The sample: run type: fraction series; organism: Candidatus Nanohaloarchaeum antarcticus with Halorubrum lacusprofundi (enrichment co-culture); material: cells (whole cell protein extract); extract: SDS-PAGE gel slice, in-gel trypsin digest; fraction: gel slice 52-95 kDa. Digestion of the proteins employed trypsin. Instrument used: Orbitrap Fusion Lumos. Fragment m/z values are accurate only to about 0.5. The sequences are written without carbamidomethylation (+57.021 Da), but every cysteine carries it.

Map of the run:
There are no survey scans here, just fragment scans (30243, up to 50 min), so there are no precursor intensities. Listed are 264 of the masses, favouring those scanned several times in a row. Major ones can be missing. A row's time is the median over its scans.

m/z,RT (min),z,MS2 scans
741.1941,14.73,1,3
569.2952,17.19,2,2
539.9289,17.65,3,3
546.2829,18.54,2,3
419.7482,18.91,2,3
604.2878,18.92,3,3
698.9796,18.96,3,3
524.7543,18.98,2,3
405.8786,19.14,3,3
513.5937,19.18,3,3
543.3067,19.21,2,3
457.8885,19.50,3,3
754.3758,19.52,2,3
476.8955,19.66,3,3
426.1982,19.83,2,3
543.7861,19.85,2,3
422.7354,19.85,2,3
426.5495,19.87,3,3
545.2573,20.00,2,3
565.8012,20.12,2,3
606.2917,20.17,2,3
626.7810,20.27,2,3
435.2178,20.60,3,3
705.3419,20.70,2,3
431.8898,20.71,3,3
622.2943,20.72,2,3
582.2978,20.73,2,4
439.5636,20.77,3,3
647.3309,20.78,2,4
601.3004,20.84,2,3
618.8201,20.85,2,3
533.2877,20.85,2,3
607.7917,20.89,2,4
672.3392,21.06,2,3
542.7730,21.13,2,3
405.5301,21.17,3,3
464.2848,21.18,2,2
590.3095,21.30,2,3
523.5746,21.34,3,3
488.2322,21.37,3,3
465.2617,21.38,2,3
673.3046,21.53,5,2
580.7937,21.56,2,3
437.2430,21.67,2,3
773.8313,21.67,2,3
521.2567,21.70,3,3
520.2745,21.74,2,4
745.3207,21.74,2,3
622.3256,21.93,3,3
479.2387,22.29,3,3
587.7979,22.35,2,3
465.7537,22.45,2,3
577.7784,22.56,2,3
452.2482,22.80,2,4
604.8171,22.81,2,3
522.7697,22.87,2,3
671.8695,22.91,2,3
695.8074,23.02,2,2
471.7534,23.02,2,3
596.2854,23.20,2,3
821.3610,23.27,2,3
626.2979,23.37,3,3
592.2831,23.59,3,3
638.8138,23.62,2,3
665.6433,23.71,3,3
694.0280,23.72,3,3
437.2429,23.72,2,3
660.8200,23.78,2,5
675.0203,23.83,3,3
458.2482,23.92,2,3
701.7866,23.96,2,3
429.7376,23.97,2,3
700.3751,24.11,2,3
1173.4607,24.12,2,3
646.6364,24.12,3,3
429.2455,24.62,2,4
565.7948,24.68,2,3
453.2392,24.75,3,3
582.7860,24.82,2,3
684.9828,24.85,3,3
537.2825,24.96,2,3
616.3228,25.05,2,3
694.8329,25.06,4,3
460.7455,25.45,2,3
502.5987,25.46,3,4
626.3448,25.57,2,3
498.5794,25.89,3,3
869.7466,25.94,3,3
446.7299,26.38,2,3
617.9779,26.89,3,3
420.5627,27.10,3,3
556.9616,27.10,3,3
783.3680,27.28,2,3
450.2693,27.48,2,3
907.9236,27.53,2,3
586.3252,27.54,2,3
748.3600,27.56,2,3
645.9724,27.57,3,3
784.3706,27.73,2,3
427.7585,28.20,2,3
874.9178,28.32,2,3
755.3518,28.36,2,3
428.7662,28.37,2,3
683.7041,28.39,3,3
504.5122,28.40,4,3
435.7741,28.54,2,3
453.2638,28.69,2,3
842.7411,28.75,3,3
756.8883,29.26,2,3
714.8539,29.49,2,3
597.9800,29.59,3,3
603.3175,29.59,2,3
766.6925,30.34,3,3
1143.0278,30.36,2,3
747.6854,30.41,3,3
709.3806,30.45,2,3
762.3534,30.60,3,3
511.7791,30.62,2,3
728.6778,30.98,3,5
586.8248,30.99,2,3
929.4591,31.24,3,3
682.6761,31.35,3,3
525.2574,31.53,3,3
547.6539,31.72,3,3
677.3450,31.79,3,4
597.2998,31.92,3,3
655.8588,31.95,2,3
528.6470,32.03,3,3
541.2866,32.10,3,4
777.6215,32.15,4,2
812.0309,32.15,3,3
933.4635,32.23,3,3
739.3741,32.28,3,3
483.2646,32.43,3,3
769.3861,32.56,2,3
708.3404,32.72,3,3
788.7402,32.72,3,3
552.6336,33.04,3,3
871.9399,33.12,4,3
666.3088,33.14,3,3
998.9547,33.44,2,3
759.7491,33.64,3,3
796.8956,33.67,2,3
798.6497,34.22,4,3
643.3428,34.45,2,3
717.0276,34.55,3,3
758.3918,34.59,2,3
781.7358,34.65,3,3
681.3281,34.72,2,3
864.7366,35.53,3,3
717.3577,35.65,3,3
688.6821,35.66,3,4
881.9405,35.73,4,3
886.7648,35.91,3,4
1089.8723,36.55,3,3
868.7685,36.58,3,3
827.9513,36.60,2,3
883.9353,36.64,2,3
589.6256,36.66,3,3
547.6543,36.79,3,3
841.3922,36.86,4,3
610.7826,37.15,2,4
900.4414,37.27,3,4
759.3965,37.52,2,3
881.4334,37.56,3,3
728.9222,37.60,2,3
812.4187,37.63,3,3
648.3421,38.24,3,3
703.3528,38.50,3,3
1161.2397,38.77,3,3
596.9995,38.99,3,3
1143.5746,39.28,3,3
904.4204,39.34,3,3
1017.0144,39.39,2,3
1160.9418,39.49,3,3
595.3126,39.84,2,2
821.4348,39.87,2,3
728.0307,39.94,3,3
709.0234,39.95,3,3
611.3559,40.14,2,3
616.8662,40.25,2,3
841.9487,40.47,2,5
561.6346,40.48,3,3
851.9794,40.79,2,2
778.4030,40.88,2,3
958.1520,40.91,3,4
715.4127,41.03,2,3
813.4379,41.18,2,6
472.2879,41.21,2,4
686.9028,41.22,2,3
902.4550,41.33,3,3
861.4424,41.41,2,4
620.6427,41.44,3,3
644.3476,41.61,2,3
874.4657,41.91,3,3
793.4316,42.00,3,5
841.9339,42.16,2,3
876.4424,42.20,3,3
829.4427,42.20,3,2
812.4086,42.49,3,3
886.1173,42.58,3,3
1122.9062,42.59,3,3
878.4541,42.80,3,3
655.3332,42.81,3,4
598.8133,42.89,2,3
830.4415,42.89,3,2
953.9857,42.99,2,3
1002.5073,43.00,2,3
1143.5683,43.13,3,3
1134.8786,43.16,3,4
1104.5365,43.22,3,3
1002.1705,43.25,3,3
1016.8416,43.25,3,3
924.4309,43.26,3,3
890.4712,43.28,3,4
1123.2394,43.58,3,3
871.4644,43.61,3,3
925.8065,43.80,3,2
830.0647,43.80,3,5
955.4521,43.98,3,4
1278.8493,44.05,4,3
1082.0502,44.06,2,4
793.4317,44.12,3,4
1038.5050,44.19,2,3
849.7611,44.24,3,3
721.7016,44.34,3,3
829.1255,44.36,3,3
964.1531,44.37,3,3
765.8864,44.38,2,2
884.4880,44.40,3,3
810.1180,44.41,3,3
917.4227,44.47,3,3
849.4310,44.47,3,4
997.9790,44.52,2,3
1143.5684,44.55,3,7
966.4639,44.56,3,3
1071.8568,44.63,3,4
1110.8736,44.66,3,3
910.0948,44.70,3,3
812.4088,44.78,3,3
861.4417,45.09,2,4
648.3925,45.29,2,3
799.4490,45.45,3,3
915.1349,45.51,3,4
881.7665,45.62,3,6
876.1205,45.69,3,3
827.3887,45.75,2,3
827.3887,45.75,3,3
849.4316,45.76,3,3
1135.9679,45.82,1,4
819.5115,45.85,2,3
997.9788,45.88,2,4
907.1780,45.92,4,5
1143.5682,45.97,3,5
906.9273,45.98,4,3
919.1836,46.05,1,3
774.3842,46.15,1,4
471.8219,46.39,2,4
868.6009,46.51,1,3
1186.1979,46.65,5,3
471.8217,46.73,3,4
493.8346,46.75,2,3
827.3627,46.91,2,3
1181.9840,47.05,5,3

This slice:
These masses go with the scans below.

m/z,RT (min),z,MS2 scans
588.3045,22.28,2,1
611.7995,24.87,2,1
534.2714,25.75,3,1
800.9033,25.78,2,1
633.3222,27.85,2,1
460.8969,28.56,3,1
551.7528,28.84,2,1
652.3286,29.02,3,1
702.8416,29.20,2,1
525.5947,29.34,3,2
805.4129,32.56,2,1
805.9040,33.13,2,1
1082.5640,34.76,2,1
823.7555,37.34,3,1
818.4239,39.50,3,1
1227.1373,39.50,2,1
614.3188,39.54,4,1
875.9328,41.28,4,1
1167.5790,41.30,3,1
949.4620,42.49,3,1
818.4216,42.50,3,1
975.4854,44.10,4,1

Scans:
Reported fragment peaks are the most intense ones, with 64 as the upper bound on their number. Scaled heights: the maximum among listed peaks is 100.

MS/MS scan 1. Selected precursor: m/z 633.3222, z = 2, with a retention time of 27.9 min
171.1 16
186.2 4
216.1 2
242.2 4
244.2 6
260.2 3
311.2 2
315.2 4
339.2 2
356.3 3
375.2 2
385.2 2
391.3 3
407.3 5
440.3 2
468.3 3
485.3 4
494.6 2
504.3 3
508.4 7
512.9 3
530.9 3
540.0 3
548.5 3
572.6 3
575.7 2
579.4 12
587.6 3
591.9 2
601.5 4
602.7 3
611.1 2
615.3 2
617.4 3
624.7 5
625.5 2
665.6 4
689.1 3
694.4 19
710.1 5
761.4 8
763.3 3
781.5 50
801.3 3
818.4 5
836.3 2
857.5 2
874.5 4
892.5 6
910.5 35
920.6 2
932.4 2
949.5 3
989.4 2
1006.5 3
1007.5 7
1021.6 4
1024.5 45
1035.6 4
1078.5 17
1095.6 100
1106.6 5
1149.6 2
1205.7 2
Candidate sequences: {"AVANESDATFIK": "very strong, 99%"}
Matched peaks:
171.1 b2
260.2 y2
339.2 b4-NH3
356.3 b4
391.3 y7++
407.3 y3
468.3 b5-NH3
485.3 b5
508.4 y4
579.4 y5
694.4 y6
781.5 y7
892.5 y8-H2O
910.5 y8
989.4 b10-NH3
1006.5 b10
1007.5 y9-NH3
1024.5 y9
1078.5 y10-NH3
1095.6 y10

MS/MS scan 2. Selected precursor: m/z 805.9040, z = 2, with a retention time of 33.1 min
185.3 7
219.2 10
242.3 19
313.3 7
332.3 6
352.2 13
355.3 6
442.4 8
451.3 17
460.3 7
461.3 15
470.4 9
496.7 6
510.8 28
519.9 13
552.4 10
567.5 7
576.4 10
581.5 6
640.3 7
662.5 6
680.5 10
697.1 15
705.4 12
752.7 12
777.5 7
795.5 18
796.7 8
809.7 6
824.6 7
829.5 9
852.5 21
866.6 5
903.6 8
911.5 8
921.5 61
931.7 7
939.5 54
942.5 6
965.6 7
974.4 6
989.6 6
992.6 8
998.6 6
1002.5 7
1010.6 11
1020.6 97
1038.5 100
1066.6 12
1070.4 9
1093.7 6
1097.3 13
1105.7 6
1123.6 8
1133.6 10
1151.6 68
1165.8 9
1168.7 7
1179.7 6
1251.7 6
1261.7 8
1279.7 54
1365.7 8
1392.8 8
Candidate sequences: {"DVHVTQN(+0.98)GSVIQLAE": "very strong, 99%"}
Matched peaks:
219.2 y2
332.3 y3
352.2 b3
442.4 y4-H2O
451.3 b4
460.3 y4
470.4 b9++
519.9 b10++
552.4 b5
576.4 b11++
662.5 b6-H2O
680.5 b6
697.1 b13++
777.5 b7-H2O
795.5 b7
796.7 b7 M+1
852.5 b8
911.5 a9
921.5 b9-H2O
931.7 y9
939.5 b9
1010.6 a10
1020.6 b10-H2O
1038.5 b10
1123.6 a11
1133.6 b11-H2O
1151.6 b11
1251.7 a12
1261.7 b12-H2O
1279.7 b12
1392.8 b13

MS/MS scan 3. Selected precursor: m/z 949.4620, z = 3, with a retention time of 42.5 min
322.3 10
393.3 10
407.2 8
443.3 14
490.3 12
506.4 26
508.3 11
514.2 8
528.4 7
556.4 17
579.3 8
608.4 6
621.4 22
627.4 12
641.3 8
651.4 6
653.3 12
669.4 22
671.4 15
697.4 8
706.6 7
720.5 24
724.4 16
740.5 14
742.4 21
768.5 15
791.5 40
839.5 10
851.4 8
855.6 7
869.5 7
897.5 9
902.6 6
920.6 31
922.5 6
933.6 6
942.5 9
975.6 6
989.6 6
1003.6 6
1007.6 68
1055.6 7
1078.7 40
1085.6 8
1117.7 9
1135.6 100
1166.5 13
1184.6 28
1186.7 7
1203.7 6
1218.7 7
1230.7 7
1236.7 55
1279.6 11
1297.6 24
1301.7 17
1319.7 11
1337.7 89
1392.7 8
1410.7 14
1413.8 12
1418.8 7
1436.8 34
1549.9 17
Candidate sequences: {"YDQTYAPTDEILVTTGASEAVDLAFR": "very strong, 99%"}
Matched peaks:
322.3 y2
393.3 y3
407.2 b3
490.3 b4-H2O
506.4 y4
508.3 b4
621.4 y5
653.3 b5-H2O
669.4 y13++
671.4 b5
720.5 y6
724.4 b6-H2O
742.4 b6
791.5 y7
839.5 b7
902.6 y8-H2O
920.6 y8
922.5 b8-H2O
989.6 y9-H2O
1007.6 y9
1055.6 b9
1078.7 y10
1117.7 y11-H2O
1135.6 y11
1166.5 b10-H2O
1184.6 b10
1236.7 y12
1279.6 b11-H2O
1297.6 b11
1319.7 y13-H2O
1337.7 y13
1392.7 b12-H2O
1410.7 b12
1418.8 y14-H2O
1436.8 y14
1549.9 y15

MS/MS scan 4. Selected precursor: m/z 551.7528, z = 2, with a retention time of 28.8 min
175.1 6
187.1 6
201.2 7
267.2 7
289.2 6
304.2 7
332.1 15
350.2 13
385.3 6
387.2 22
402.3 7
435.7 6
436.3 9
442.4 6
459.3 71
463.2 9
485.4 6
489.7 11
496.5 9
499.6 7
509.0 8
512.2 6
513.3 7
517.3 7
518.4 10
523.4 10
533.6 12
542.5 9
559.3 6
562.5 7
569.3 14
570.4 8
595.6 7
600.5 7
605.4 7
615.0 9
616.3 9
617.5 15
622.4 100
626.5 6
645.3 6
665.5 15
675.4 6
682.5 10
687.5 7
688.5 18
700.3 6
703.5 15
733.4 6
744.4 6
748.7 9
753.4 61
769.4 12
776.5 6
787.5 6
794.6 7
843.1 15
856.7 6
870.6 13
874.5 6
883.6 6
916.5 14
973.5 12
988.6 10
Candidate sequences: {"EGYMYGLNR": "very strong, 99%"}
Matched peaks:
175.1 y1
187.1 b2
289.2 y2
332.1 b3-H2O
350.2 b3
385.3 y3-NH3
402.3 y3
459.3 y4
463.2 b4-H2O
605.4 y5-NH3
616.3 a5
622.4 y5
753.4 y6
916.5 y7
973.5 y8

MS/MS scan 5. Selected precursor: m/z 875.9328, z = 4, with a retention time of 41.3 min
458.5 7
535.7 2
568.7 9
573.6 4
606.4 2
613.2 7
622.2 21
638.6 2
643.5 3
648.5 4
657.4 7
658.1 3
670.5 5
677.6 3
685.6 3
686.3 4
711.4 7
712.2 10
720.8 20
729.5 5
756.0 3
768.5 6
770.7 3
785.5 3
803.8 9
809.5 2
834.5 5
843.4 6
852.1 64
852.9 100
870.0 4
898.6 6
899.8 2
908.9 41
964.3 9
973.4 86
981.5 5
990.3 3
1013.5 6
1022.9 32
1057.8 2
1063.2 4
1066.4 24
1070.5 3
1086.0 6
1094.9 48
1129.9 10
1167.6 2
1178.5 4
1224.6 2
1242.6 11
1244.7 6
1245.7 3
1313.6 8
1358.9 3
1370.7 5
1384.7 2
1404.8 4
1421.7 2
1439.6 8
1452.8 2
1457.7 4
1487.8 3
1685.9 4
Candidate sequences: {"M(+15.99)NATVHDLDGGDAGSVELPAIFETAFRPDLIGR": "very strong, 99%"}
Matched peaks:
458.5 y4
622.2 b12++
657.4 b13++
785.5 b7
803.8 y14++
843.4 b17++
852.1 y15++
898.6 b8
899.8 b8 M+1
908.9 y16++
964.3 y17-H2O++
973.4 y17++
1013.5 b9
1022.9 y18++
1066.4 y19++
1070.5 b10
1094.9 y20++
1129.9 y21++
1224.6 b12-H2O
1242.6 b12
1244.7 y24++
1313.6 b13
1358.9 y26++
1370.7 b14
1404.8 y12-NH3
1421.7 y12
1439.6 b15-H2O
1457.7 b15
1685.9 b17

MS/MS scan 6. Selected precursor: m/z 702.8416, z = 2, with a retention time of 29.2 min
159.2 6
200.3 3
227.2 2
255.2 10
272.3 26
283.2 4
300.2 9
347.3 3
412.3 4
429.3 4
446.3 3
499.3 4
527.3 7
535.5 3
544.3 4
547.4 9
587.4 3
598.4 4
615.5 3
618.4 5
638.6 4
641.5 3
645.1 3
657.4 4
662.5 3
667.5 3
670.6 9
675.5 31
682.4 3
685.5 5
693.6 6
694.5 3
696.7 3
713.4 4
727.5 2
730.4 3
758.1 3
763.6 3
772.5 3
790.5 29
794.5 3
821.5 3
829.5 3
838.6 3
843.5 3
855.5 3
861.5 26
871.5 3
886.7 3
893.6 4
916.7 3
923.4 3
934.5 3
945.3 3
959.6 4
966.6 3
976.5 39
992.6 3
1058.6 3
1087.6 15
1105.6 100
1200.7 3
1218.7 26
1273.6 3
Candidate sequences: {"WLEDADGATVATR": "very strong, 99%"}
Matched peaks:
272.3 a2
300.2 b2
347.3 y3
446.3 y4
544.3 b4
547.4 y5
587.4 a5
615.5 b5
618.4 y6
657.4 y7-H2O
675.5 y7
730.4 b6
772.5 y8-H2O
790.5 y8
843.5 y9-H2O
861.5 y9
976.5 y10
1058.6 b10
1087.6 y11-H2O
1105.6 y11
1200.7 y12-H2O
1218.7 y12

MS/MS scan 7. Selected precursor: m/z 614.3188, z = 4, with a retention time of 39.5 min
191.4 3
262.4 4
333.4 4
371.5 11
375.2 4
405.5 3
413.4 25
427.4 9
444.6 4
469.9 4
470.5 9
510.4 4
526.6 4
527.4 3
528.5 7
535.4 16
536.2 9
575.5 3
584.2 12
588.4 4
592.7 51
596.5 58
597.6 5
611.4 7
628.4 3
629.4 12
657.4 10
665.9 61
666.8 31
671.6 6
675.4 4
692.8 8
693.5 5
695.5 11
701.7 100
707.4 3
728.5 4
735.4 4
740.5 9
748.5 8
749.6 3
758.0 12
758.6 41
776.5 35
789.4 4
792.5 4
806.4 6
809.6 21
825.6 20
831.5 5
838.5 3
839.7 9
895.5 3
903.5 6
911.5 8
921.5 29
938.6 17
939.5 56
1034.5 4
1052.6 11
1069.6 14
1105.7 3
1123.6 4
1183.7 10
Candidate sequences: {"TPTIDTFYIAFNMENVPKPVR with an M+1 precursor": "very strong, 99%"}
Matched peaks:
371.5 y3
413.4 b4
469.9 y8++
535.4 y9++
592.7 y10++
596.5 y5
597.6 y5 M+1
611.4 b6-H2O
629.4 b6
665.9 y11++
695.5 y6
701.7 y12++
758.0 y13++
776.5 b7
792.5 y7-NH3
809.6 y7
839.7 y14++
911.5 a8
921.5 b8-H2O or y8-NH3
938.6 y8
939.5 b8
1034.5 b9-H2O
1052.6 b9
1069.6 y9
1105.7 b10-H2O
1123.6 b10
1183.7 y10

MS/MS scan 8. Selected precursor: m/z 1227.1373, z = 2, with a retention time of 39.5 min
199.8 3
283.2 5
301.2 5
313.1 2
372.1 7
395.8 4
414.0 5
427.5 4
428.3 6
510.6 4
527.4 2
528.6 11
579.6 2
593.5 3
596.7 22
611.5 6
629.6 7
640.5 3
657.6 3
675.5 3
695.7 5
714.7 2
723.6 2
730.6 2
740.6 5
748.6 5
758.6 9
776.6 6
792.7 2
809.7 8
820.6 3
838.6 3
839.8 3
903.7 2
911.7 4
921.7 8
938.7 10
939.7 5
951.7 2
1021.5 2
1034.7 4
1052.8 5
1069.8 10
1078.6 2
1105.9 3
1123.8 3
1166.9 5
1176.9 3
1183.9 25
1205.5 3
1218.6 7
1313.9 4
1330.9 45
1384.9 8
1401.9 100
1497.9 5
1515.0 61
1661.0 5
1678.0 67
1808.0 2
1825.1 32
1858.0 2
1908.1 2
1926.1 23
Candidate sequences: {"TPTIDTFYIAFNMENVPKPVR": "strong, 90%"}
Matched peaks:
510.6 b5-H2O
528.6 b5
579.6 y5-NH3
596.7 y5
611.5 b6-H2O
629.6 b6
695.7 y6
748.6 a7
758.6 b7-H2O
776.6 b7
792.7 y7-NH3
809.7 y7
839.8 y14++
911.7 a8
921.7 b8-H2O
938.7 y8
1034.7 b9-H2O
1069.8 y9
1105.9 b10-H2O
1123.8 b10
1176.9 y20++
1183.9 y10
1313.9 y11-NH3
1330.9 y11
1401.9 y12
1515.0 y13
1661.0 y14-NH3
1678.0 y14
1825.1 y15
1858.0 b16
1926.1 y16

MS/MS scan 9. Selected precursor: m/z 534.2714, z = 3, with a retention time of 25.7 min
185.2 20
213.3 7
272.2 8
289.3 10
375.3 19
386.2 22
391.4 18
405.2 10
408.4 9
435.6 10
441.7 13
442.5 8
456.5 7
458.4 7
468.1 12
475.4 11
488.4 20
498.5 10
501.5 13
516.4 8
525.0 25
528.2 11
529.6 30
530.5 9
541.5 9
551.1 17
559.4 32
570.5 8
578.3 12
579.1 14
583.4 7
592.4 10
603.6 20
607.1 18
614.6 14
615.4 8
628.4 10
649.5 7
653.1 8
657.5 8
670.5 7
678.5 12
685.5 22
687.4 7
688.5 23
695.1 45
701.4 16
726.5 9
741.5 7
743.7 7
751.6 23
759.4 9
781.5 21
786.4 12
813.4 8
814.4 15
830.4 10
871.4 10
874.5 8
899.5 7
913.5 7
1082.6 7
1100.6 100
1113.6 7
Candidate sequences: {"VICKPEDAEAIAER": "very strong, 99%"}
Matched peaks:
185.2 a2
213.3 b2
375.3 y3
488.4 y4
501.5 b4 or y13+++
551.1 y10++
559.4 y5
570.5 a5
649.5 b12++
670.5 y6-H2O
688.5 y6
695.1 y12++
741.5 y7-H2O
751.6 y13++
759.4 y7
874.5 y8
913.5 b8
1082.6 y10-H2O
1100.6 y10
1113.6 b10

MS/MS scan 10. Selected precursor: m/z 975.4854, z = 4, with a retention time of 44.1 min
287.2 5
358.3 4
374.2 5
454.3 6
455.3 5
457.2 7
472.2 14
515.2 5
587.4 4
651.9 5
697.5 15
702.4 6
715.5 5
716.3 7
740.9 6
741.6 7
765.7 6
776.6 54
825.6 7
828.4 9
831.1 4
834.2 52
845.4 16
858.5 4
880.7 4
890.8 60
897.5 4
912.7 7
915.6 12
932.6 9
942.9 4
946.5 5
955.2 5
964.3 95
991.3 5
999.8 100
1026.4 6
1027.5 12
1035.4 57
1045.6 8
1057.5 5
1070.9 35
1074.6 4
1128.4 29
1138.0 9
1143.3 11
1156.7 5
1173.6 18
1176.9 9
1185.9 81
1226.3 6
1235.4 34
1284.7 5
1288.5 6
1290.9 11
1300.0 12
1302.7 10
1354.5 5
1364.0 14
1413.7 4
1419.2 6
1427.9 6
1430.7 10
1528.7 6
Candidate sequences: {"TGQANPFESLQEQVDDAAAFLDASPGVLDRLKNPER": "very strong, 99%"}
Matched peaks:
358.3 b4
454.3 b5-H2O
472.2 b5
515.2 y4
697.5 y12++
716.3 b7
776.6 y14++
828.4 b8-NH3
834.2 y15++
845.4 b8
890.8 y16++
912.7 y7
932.6 b9
964.3 y17++
999.8 y18++
1027.5 y8 or b10-H2O
1035.4 y19++
1045.6 b10
1070.9 y20++
1128.4 y21++
1143.3 y31+++
1156.7 b11-NH3
1173.6 b11
1176.9 y22-H2O++
1185.9 y22++
1226.3 y23-H2O++
1235.4 y23++
1284.7 b12-H2O
1302.7 b12
1364.0 y25++
1413.7 b13-NH3
1430.7 b13

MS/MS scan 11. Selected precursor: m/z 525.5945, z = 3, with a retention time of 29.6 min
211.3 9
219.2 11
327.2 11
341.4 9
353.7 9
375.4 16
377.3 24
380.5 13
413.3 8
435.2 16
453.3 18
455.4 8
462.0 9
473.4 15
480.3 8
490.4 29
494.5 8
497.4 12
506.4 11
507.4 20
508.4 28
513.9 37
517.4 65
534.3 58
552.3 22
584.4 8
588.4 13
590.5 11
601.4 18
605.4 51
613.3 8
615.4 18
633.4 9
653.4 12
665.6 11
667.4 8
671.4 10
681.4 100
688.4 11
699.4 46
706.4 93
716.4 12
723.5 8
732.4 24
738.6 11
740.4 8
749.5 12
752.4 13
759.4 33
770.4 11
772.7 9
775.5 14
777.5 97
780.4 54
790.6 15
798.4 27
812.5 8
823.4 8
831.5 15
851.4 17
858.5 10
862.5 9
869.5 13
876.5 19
Candidate sequences: {"EADHVFVATDLTEK": "very strong, 99%"}
Matched peaks:
377.3 y3
435.2 b4-H2O or b8++
453.3 b4
490.4 y4
534.3 b5-H2O or b10-H2O++
552.3 b5
588.4 y5-NH3
605.4 y5
671.4 a6
681.4 b6-H2O
699.4 b6
706.4 y6
723.5 y13++
777.5 y7
780.4 b7-H2O
798.4 b7
869.5 b8
876.5 y8

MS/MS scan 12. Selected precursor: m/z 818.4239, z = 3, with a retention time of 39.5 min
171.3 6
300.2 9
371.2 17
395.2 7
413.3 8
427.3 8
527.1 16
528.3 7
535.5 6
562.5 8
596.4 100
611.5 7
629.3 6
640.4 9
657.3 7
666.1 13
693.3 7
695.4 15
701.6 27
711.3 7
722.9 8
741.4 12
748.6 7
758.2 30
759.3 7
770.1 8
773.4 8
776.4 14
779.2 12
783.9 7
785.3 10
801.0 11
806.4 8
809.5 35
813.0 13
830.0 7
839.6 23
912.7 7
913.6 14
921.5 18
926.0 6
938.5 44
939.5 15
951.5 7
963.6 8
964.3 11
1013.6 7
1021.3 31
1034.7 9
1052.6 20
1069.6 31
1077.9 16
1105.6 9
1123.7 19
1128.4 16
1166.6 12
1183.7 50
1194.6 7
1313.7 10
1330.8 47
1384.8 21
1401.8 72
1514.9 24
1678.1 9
Same neutral mass as scan 8, at another charge and at about the same time. Recurring here: that scan's y8, y9, y10, y11, y12, y13, y14 and y14++.
Candidate sequences: {"TPTIDTFYIAFNMENVPKPVR": "very strong, 99%"}
Matched peaks:
171.3 a2
300.2 b3
371.2 y3
413.3 b4
535.5 y9++
562.5 b10++
596.4 y5
629.3 b6
666.1 y11++
695.4 y6
701.6 y12++
758.2 y13++
776.4 b7
809.5 y7
839.6 y14++
921.5 b8-H2O or y8-NH3
938.5 y8
963.6 y16++
1021.3 y17++
1052.6 b9
1069.6 y9
1077.9 y18++
1105.6 b10-H2O
1123.7 b10
1128.4 y19++
1166.6 y10-NH3
1183.7 y10
1313.7 y11-NH3
1330.8 y11
1384.8 b12
1401.8 y12
1514.9 y13
1678.1 y14

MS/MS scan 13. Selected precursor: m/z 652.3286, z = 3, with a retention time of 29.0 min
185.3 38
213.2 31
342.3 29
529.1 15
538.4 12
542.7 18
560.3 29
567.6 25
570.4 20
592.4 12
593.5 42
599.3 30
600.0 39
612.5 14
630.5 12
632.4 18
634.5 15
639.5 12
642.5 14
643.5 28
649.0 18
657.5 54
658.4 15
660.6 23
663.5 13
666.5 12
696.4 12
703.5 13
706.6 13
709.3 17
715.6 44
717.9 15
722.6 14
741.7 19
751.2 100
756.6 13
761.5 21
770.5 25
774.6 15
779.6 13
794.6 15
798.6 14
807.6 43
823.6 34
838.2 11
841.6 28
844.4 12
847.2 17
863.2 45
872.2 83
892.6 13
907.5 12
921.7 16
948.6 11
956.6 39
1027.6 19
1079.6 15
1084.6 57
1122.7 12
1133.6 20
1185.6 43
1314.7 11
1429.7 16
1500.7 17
Candidate sequences: {"LVEIADETGADAISHGATGK": "very strong, 99%"}
Matched peaks:
185.3 a2
213.2 b2
342.3 b3
570.4 y6
593.5 y13++ or b12++
649.0 y14-H2O++
657.5 y7
658.4 y7 M+1
715.6 y15++
751.2 y16++
770.5 y8 or b7
798.6 y17-H2O++
807.6 y17++
841.6 y9
863.2 y18-H2O++
872.2 y18++
921.7 y19++
956.6 y10
1027.6 y11
1084.6 y12
1185.6 y13 or b12
1314.7 y14
1429.7 y15
1500.7 y16

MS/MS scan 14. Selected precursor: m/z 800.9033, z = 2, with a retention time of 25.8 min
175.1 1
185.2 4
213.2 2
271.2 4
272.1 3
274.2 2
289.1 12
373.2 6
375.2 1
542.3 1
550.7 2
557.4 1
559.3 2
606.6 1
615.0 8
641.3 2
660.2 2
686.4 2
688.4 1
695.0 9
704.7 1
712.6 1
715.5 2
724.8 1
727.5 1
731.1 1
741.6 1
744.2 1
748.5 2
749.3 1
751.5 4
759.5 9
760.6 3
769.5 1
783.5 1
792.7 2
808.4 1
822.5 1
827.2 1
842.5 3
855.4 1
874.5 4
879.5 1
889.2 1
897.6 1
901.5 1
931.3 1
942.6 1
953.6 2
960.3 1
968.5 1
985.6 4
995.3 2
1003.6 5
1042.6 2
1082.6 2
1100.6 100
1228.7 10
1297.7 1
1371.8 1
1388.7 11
Same neutral mass as scan 9, in a different charge state and at about the same time. Shared peaks include that scan's y5, y6, y7, y8, y10, y10++, y12++ and y13++.
Candidate sequences: {"VICKPEDAEAIAER": "very strong, 99%"}
Matched peaks:
175.1 y1
185.2 a2
213.2 b2
373.2 b3
375.2 y3
550.7 y10++
559.3 y5
615.0 y11++
688.4 y6
695.0 y12++
751.5 y13++
759.5 y7
760.6 y7 M+1
842.5 b7
874.5 y8
985.6 y9-H2O
1003.6 y9
1042.6 b9
1082.6 y10-H2O
1100.6 y10
1228.7 y11
1297.7 b12
1388.7 y12

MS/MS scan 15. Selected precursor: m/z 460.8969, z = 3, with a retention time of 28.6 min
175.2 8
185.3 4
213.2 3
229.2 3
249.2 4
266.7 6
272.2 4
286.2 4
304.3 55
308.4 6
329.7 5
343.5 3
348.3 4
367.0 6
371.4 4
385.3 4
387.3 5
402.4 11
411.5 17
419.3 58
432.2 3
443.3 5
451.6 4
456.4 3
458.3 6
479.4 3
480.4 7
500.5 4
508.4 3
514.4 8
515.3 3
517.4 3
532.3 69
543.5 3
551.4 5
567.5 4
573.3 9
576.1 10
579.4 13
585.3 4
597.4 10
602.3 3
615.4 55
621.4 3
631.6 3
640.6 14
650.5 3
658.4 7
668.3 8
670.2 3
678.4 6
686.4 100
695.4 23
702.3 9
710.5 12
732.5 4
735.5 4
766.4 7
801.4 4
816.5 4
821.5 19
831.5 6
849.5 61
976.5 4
Candidate sequences: {"TERLDAYLDER": "very strong, 99%"}
Matched peaks:
175.2 y1
213.2 b2-H2O
286.2 y2-H2O
304.3 y2
308.4 b5++
348.3 y5++
387.3 b3
419.3 y3
514.4 y4-H2O
532.3 y4
576.1 y9++
597.4 b5-H2O
615.4 b5
640.6 y10++
686.4 b6
695.4 y5
766.4 y6
821.5 a7
831.5 b7-H2O
849.5 b7

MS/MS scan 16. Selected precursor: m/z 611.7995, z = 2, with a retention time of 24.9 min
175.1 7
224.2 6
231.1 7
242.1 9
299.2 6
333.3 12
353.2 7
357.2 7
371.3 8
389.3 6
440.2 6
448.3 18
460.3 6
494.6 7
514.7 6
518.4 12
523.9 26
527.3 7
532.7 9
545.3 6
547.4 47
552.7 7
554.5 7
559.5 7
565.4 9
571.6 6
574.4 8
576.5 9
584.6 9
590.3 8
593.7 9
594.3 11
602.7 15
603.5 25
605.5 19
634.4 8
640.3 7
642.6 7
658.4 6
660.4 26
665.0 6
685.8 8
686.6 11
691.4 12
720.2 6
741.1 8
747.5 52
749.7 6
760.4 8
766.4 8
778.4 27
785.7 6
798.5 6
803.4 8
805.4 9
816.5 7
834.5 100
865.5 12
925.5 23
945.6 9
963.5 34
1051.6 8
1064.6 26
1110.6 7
Candidate sequences: {"GTTESSIVDSAR": "very strong, 99%"}
Matched peaks:
175.1 y1
242.1 b3-H2O
333.3 y3
371.3 b4-H2O
389.3 b4
448.3 y4
523.9 y10-H2O++
545.3 b6-H2O
547.4 y5
602.7 precursor-H2O++
658.4 b7-H2O
660.4 y6
747.5 y7
816.5 y8-H2O
834.5 y8
945.6 y9-H2O
963.5 y9
1064.6 y10

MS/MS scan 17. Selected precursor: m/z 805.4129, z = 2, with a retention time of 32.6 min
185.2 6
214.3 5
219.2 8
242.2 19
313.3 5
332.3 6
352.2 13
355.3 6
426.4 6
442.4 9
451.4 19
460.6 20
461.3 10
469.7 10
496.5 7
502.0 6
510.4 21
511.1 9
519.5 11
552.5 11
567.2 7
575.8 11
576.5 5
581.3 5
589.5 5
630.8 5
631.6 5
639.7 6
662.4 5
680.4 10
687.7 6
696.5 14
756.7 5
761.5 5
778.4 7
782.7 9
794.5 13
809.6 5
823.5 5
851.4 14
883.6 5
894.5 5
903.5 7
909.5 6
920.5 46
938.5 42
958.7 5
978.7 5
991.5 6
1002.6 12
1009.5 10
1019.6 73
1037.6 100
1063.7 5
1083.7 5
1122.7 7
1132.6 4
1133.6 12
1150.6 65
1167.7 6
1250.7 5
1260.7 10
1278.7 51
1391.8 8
Against scan 2, the neutral mass is about 0.98 Da lighter. The peaks in common include that scan's b3, b4, b5, b6, b10++, y2 and y3.
Candidate sequences: {"DVHVTQNGSVIQLAE": "very strong, 99%"}
Matched peaks:
219.2 y2
332.3 y3
352.2 b3
442.4 y4-H2O
451.4 b4
469.7 b9++
510.4 b10-H2O++
519.5 b10++
552.5 b5
575.8 b11++
662.4 b6-H2O
680.4 b6
696.5 b13++
794.5 b7
823.5 a8
851.4 b8
920.5 b9-H2O
938.5 b9
1009.5 a10
1019.6 b10-H2O
1037.6 b10
1122.7 a11
1132.6 b11-H2O
1133.6 b11-NH3
1150.6 b11
1250.7 a12
1260.7 b12-H2O
1278.7 b12
1391.8 b13

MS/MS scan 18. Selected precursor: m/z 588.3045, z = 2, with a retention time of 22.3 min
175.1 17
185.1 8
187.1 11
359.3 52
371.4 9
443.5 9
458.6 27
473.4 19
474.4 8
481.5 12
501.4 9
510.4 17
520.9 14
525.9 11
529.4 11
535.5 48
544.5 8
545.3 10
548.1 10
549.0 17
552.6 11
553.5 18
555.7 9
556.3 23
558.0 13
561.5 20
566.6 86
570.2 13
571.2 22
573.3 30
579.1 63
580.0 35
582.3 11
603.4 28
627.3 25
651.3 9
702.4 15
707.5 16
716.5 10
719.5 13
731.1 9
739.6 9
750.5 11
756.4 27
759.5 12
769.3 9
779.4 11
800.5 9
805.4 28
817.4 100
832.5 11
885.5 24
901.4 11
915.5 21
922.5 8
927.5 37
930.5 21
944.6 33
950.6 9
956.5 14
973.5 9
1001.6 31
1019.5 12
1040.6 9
Candidate sequences: {"TIRSDEDLAR": "very strong, 99%"}
Matched peaks:
175.1 y1
187.1 a2
359.3 y3
371.4 b3
481.5 y8++
556.3 b5-NH3
573.3 b5
579.1 precursor-H2O++
603.4 y5
702.4 b6
805.4 y7
817.4 b7
930.5 b8
1001.6 b9

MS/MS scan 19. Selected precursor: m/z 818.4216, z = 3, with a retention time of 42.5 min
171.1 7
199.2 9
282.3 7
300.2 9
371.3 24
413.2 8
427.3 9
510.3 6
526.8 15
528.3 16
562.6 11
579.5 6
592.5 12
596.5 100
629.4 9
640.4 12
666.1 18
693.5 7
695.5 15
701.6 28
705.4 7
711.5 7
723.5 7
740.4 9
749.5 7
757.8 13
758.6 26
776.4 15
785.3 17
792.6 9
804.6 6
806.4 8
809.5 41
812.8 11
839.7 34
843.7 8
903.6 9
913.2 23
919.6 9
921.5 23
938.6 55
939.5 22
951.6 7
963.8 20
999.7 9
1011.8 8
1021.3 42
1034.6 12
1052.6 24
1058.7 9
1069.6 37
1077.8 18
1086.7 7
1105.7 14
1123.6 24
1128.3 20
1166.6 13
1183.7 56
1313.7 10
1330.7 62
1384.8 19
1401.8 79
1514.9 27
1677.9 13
Same precursor as scan 12, but 3 min later. Recurring here: that scan's y13, y13++, y14, y14++, y16++, y17++, y18++ and y19++.
Candidate sequences: {"TPTIDTFYIAFNMENVPKPVR": "very strong, 99%"}
Matched peaks:
171.1 a2
199.2 b2
282.3 b3-H2O
300.2 b3
371.3 y3
413.2 b4
510.3 b5-H2O
528.3 b5
562.6 b10++
579.5 y5-NH3
592.5 y10++
596.5 y5
629.4 b6
666.1 y11++
695.5 y6
701.6 y12++
757.8 y13++
758.6 b13++
776.4 b7
792.6 y7-NH3
809.5 y7
812.8 precursor-H2O+++
839.7 y14++
913.2 y15++
921.5 b8-H2O
938.6 y8
963.8 y16++
1021.3 y17++
1034.6 b9-H2O
1052.6 b9
1069.6 y9
1077.8 y18++
1105.7 b10-H2O
1123.6 b10
1128.3 y19++
1166.6 y10-NH3
1183.7 y10
1313.7 y11-NH3
1330.7 y11
1384.8 b12 or y12-NH3
1401.8 y12
1514.9 y13
1677.9 y14

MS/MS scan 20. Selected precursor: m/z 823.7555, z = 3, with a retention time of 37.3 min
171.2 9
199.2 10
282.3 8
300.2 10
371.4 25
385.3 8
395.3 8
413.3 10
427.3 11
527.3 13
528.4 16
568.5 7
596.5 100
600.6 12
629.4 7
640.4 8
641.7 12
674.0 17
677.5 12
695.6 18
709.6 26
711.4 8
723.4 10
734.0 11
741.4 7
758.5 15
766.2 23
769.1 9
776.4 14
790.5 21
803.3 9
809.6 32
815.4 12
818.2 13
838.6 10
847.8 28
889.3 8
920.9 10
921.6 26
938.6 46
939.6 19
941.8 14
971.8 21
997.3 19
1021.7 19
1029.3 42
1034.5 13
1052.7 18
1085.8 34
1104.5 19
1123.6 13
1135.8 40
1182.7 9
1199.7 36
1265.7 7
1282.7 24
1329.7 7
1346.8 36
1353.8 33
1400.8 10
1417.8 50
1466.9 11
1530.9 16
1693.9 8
Against scan 8, the neutral mass is about 15.98 Da heavier. Shared peaks include that scan's b5, b6, b7, b10, y5, y6, y7 and y8. Moved by the same mass: scan 8's y10 to 1199.7, y11 to 1346.8, y12 to 1417.8, y13 to 1530.9, y14 to 1693.9.
Candidate sequences: {"TPTIDTFYIAFNM(+15.99)ENVPKPVR": "very strong, 99%"}
Matched peaks:
171.2 a2
199.2 b2
282.3 b3-H2O
300.2 b3
371.4 y3
385.3 a4
395.3 b4-H2O
413.3 b4
528.4 b5
596.5 y5
600.6 y10++
629.4 b6
674.0 y11++
677.5 y6-H2O
695.6 y6
709.6 y12++
758.5 b7-H2O
766.2 y13++
776.4 b7
790.5 y20+++
809.6 y7
818.2 precursor-H2O+++
838.6 y14-H2O++
847.8 y14++
920.9 y15++
938.6 y8
971.8 y16++
1029.3 y17++
1034.5 b9-H2O
1052.7 b9
1085.8 y18++ or y9
1123.6 b10
1182.7 y10-NH3
1199.7 y10
1329.7 y11-NH3
1346.8 y11
1400.8 y12-NH3
1417.8 y12
1530.9 y13
1693.9 y14

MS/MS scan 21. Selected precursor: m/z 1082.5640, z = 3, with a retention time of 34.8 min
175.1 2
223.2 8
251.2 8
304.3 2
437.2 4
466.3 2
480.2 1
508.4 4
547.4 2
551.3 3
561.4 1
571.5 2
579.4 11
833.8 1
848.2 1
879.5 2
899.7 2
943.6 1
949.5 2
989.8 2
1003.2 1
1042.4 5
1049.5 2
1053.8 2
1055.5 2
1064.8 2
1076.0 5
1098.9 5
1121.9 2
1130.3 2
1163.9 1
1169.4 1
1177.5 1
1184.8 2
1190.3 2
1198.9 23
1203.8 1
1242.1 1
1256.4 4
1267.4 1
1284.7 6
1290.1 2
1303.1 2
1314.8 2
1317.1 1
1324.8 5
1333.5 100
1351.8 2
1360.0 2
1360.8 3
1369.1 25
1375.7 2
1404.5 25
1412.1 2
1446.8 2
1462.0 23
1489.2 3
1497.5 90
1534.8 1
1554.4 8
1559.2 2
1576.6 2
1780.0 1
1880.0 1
Candidate sequences: {"HIADAAPGDAELSVVLTNREQAPVLEAATER with an M+2 precursor": "moderate, 80%", "HIADAAPGDAELSVVLTN(+0.98)REQAPVLEAATER with an M+1 precursor": "very weak, 15%"}
Either deamidation, or the instrument picked a heavier isotope.
Matched peaks (top candidate):
223.2 a2
251.2 b2
437.2 b4
508.4 b5
551.3 a6
579.4 b6
899.7 y16++
989.8 y18-H2O++
1042.4 y19++
1076.0 precursor-H2O+++
1098.9 y20++
1130.3 b22++
1198.9 y22++
1256.4 y23++
1333.5 y25++
1369.1 y26++
1404.5 y27++
1462.0 y28++ or b29-H2O++
1497.5 y29++

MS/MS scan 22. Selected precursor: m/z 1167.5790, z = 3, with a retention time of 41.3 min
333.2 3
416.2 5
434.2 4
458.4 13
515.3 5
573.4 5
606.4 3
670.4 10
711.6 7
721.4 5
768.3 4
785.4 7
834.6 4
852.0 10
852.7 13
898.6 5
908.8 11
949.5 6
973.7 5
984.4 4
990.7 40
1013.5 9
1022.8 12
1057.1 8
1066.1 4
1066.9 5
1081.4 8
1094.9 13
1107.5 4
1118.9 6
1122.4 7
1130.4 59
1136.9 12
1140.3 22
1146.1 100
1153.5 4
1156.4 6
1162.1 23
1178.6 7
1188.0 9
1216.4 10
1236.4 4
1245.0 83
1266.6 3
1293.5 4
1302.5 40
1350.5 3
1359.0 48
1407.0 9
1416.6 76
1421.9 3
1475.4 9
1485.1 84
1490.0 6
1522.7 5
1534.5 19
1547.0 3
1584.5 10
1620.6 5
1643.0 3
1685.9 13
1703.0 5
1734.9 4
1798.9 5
The same neutral mass as scan 5, in a different charge state and at about the same time. Shared peaks include that scan's y12, y15++, y16++, y18++, y19++, y20++, y24++ and y26++.
Candidate sequences: {"M(+15.99)NATVHDLDGGDAGSVELPAIFETAFRPDLIGR": "very strong, 99%"}
Matched peaks:
333.2 b3
416.2 b4-H2O
434.2 b4
458.4 y4
515.3 b5-H2O
573.4 y5
606.4 y16+++
670.4 y6 or b6
785.4 b7
834.6 b17-H2O++
852.0 y15++
898.6 b8
908.8 y16++
973.7 y8
990.7 y28+++
1013.5 b9
1022.8 y18++
1057.1 y30+++ or y19-H2O++
1066.1 y19++
1094.9 y20++
1118.9 y32+++
1130.4 y21++
1146.1 y10
1162.1 precursor-H2O+++
1188.0 y22++
1216.4 y23++
1245.0 y24++
1302.5 y25++
1359.0 y26++
1416.6 y27++ or b27++
1421.9 y12
1485.1 y28++
1534.5 y29++
1620.6 y31++
1685.9 b17 or y15-NH3
1703.0 y15
1798.9 b18

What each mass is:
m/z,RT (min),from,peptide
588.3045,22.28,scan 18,TIRSDEDLAR
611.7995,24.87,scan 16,GTTESSIVDSAR
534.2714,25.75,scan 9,VICKPEDAEAIAER
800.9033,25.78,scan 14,VICKPEDAEAIAER
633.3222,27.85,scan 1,AVANESDATFIK
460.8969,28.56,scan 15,TERLDAYLDER
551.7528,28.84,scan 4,EGYMYGLNR
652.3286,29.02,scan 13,LVEIADETGADAISHGATGK
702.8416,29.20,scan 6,WLEDADGATVATR
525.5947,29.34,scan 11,EADHVFVATDLTEK
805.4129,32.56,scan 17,DVHVTQNGSVIQLAE
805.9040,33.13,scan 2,DVHVTQN(+0.98)GSVIQLAE
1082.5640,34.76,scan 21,HIADAAPGDAELSVVLTNREQAPVLEAATER with an M+2 precursor (uncertain)
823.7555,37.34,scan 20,TPTIDTFYIAFNM(+15.99)ENVPKPVR
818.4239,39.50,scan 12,TPTIDTFYIAFNMENVPKPVR
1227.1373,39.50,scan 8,TPTIDTFYIAFNMENVPKPVR
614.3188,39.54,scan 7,TPTIDTFYIAFNMENVPKPVR with an M+1 precursor
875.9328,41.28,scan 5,M(+15.99)NATVHDLDGGDAGSVELPAIFETAFRPDLIGR
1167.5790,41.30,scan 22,M(+15.99)NATVHDLDGGDAGSVELPAIFETAFRPDLIGR
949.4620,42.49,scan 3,YDQTYAPTDEILVTTGASEAVDLAFR
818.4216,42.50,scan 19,TPTIDTFYIAFNMENVPKPVR
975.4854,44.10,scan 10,TGQANPFESLQEQVDDAAAFLDASPGVLDRLKNPER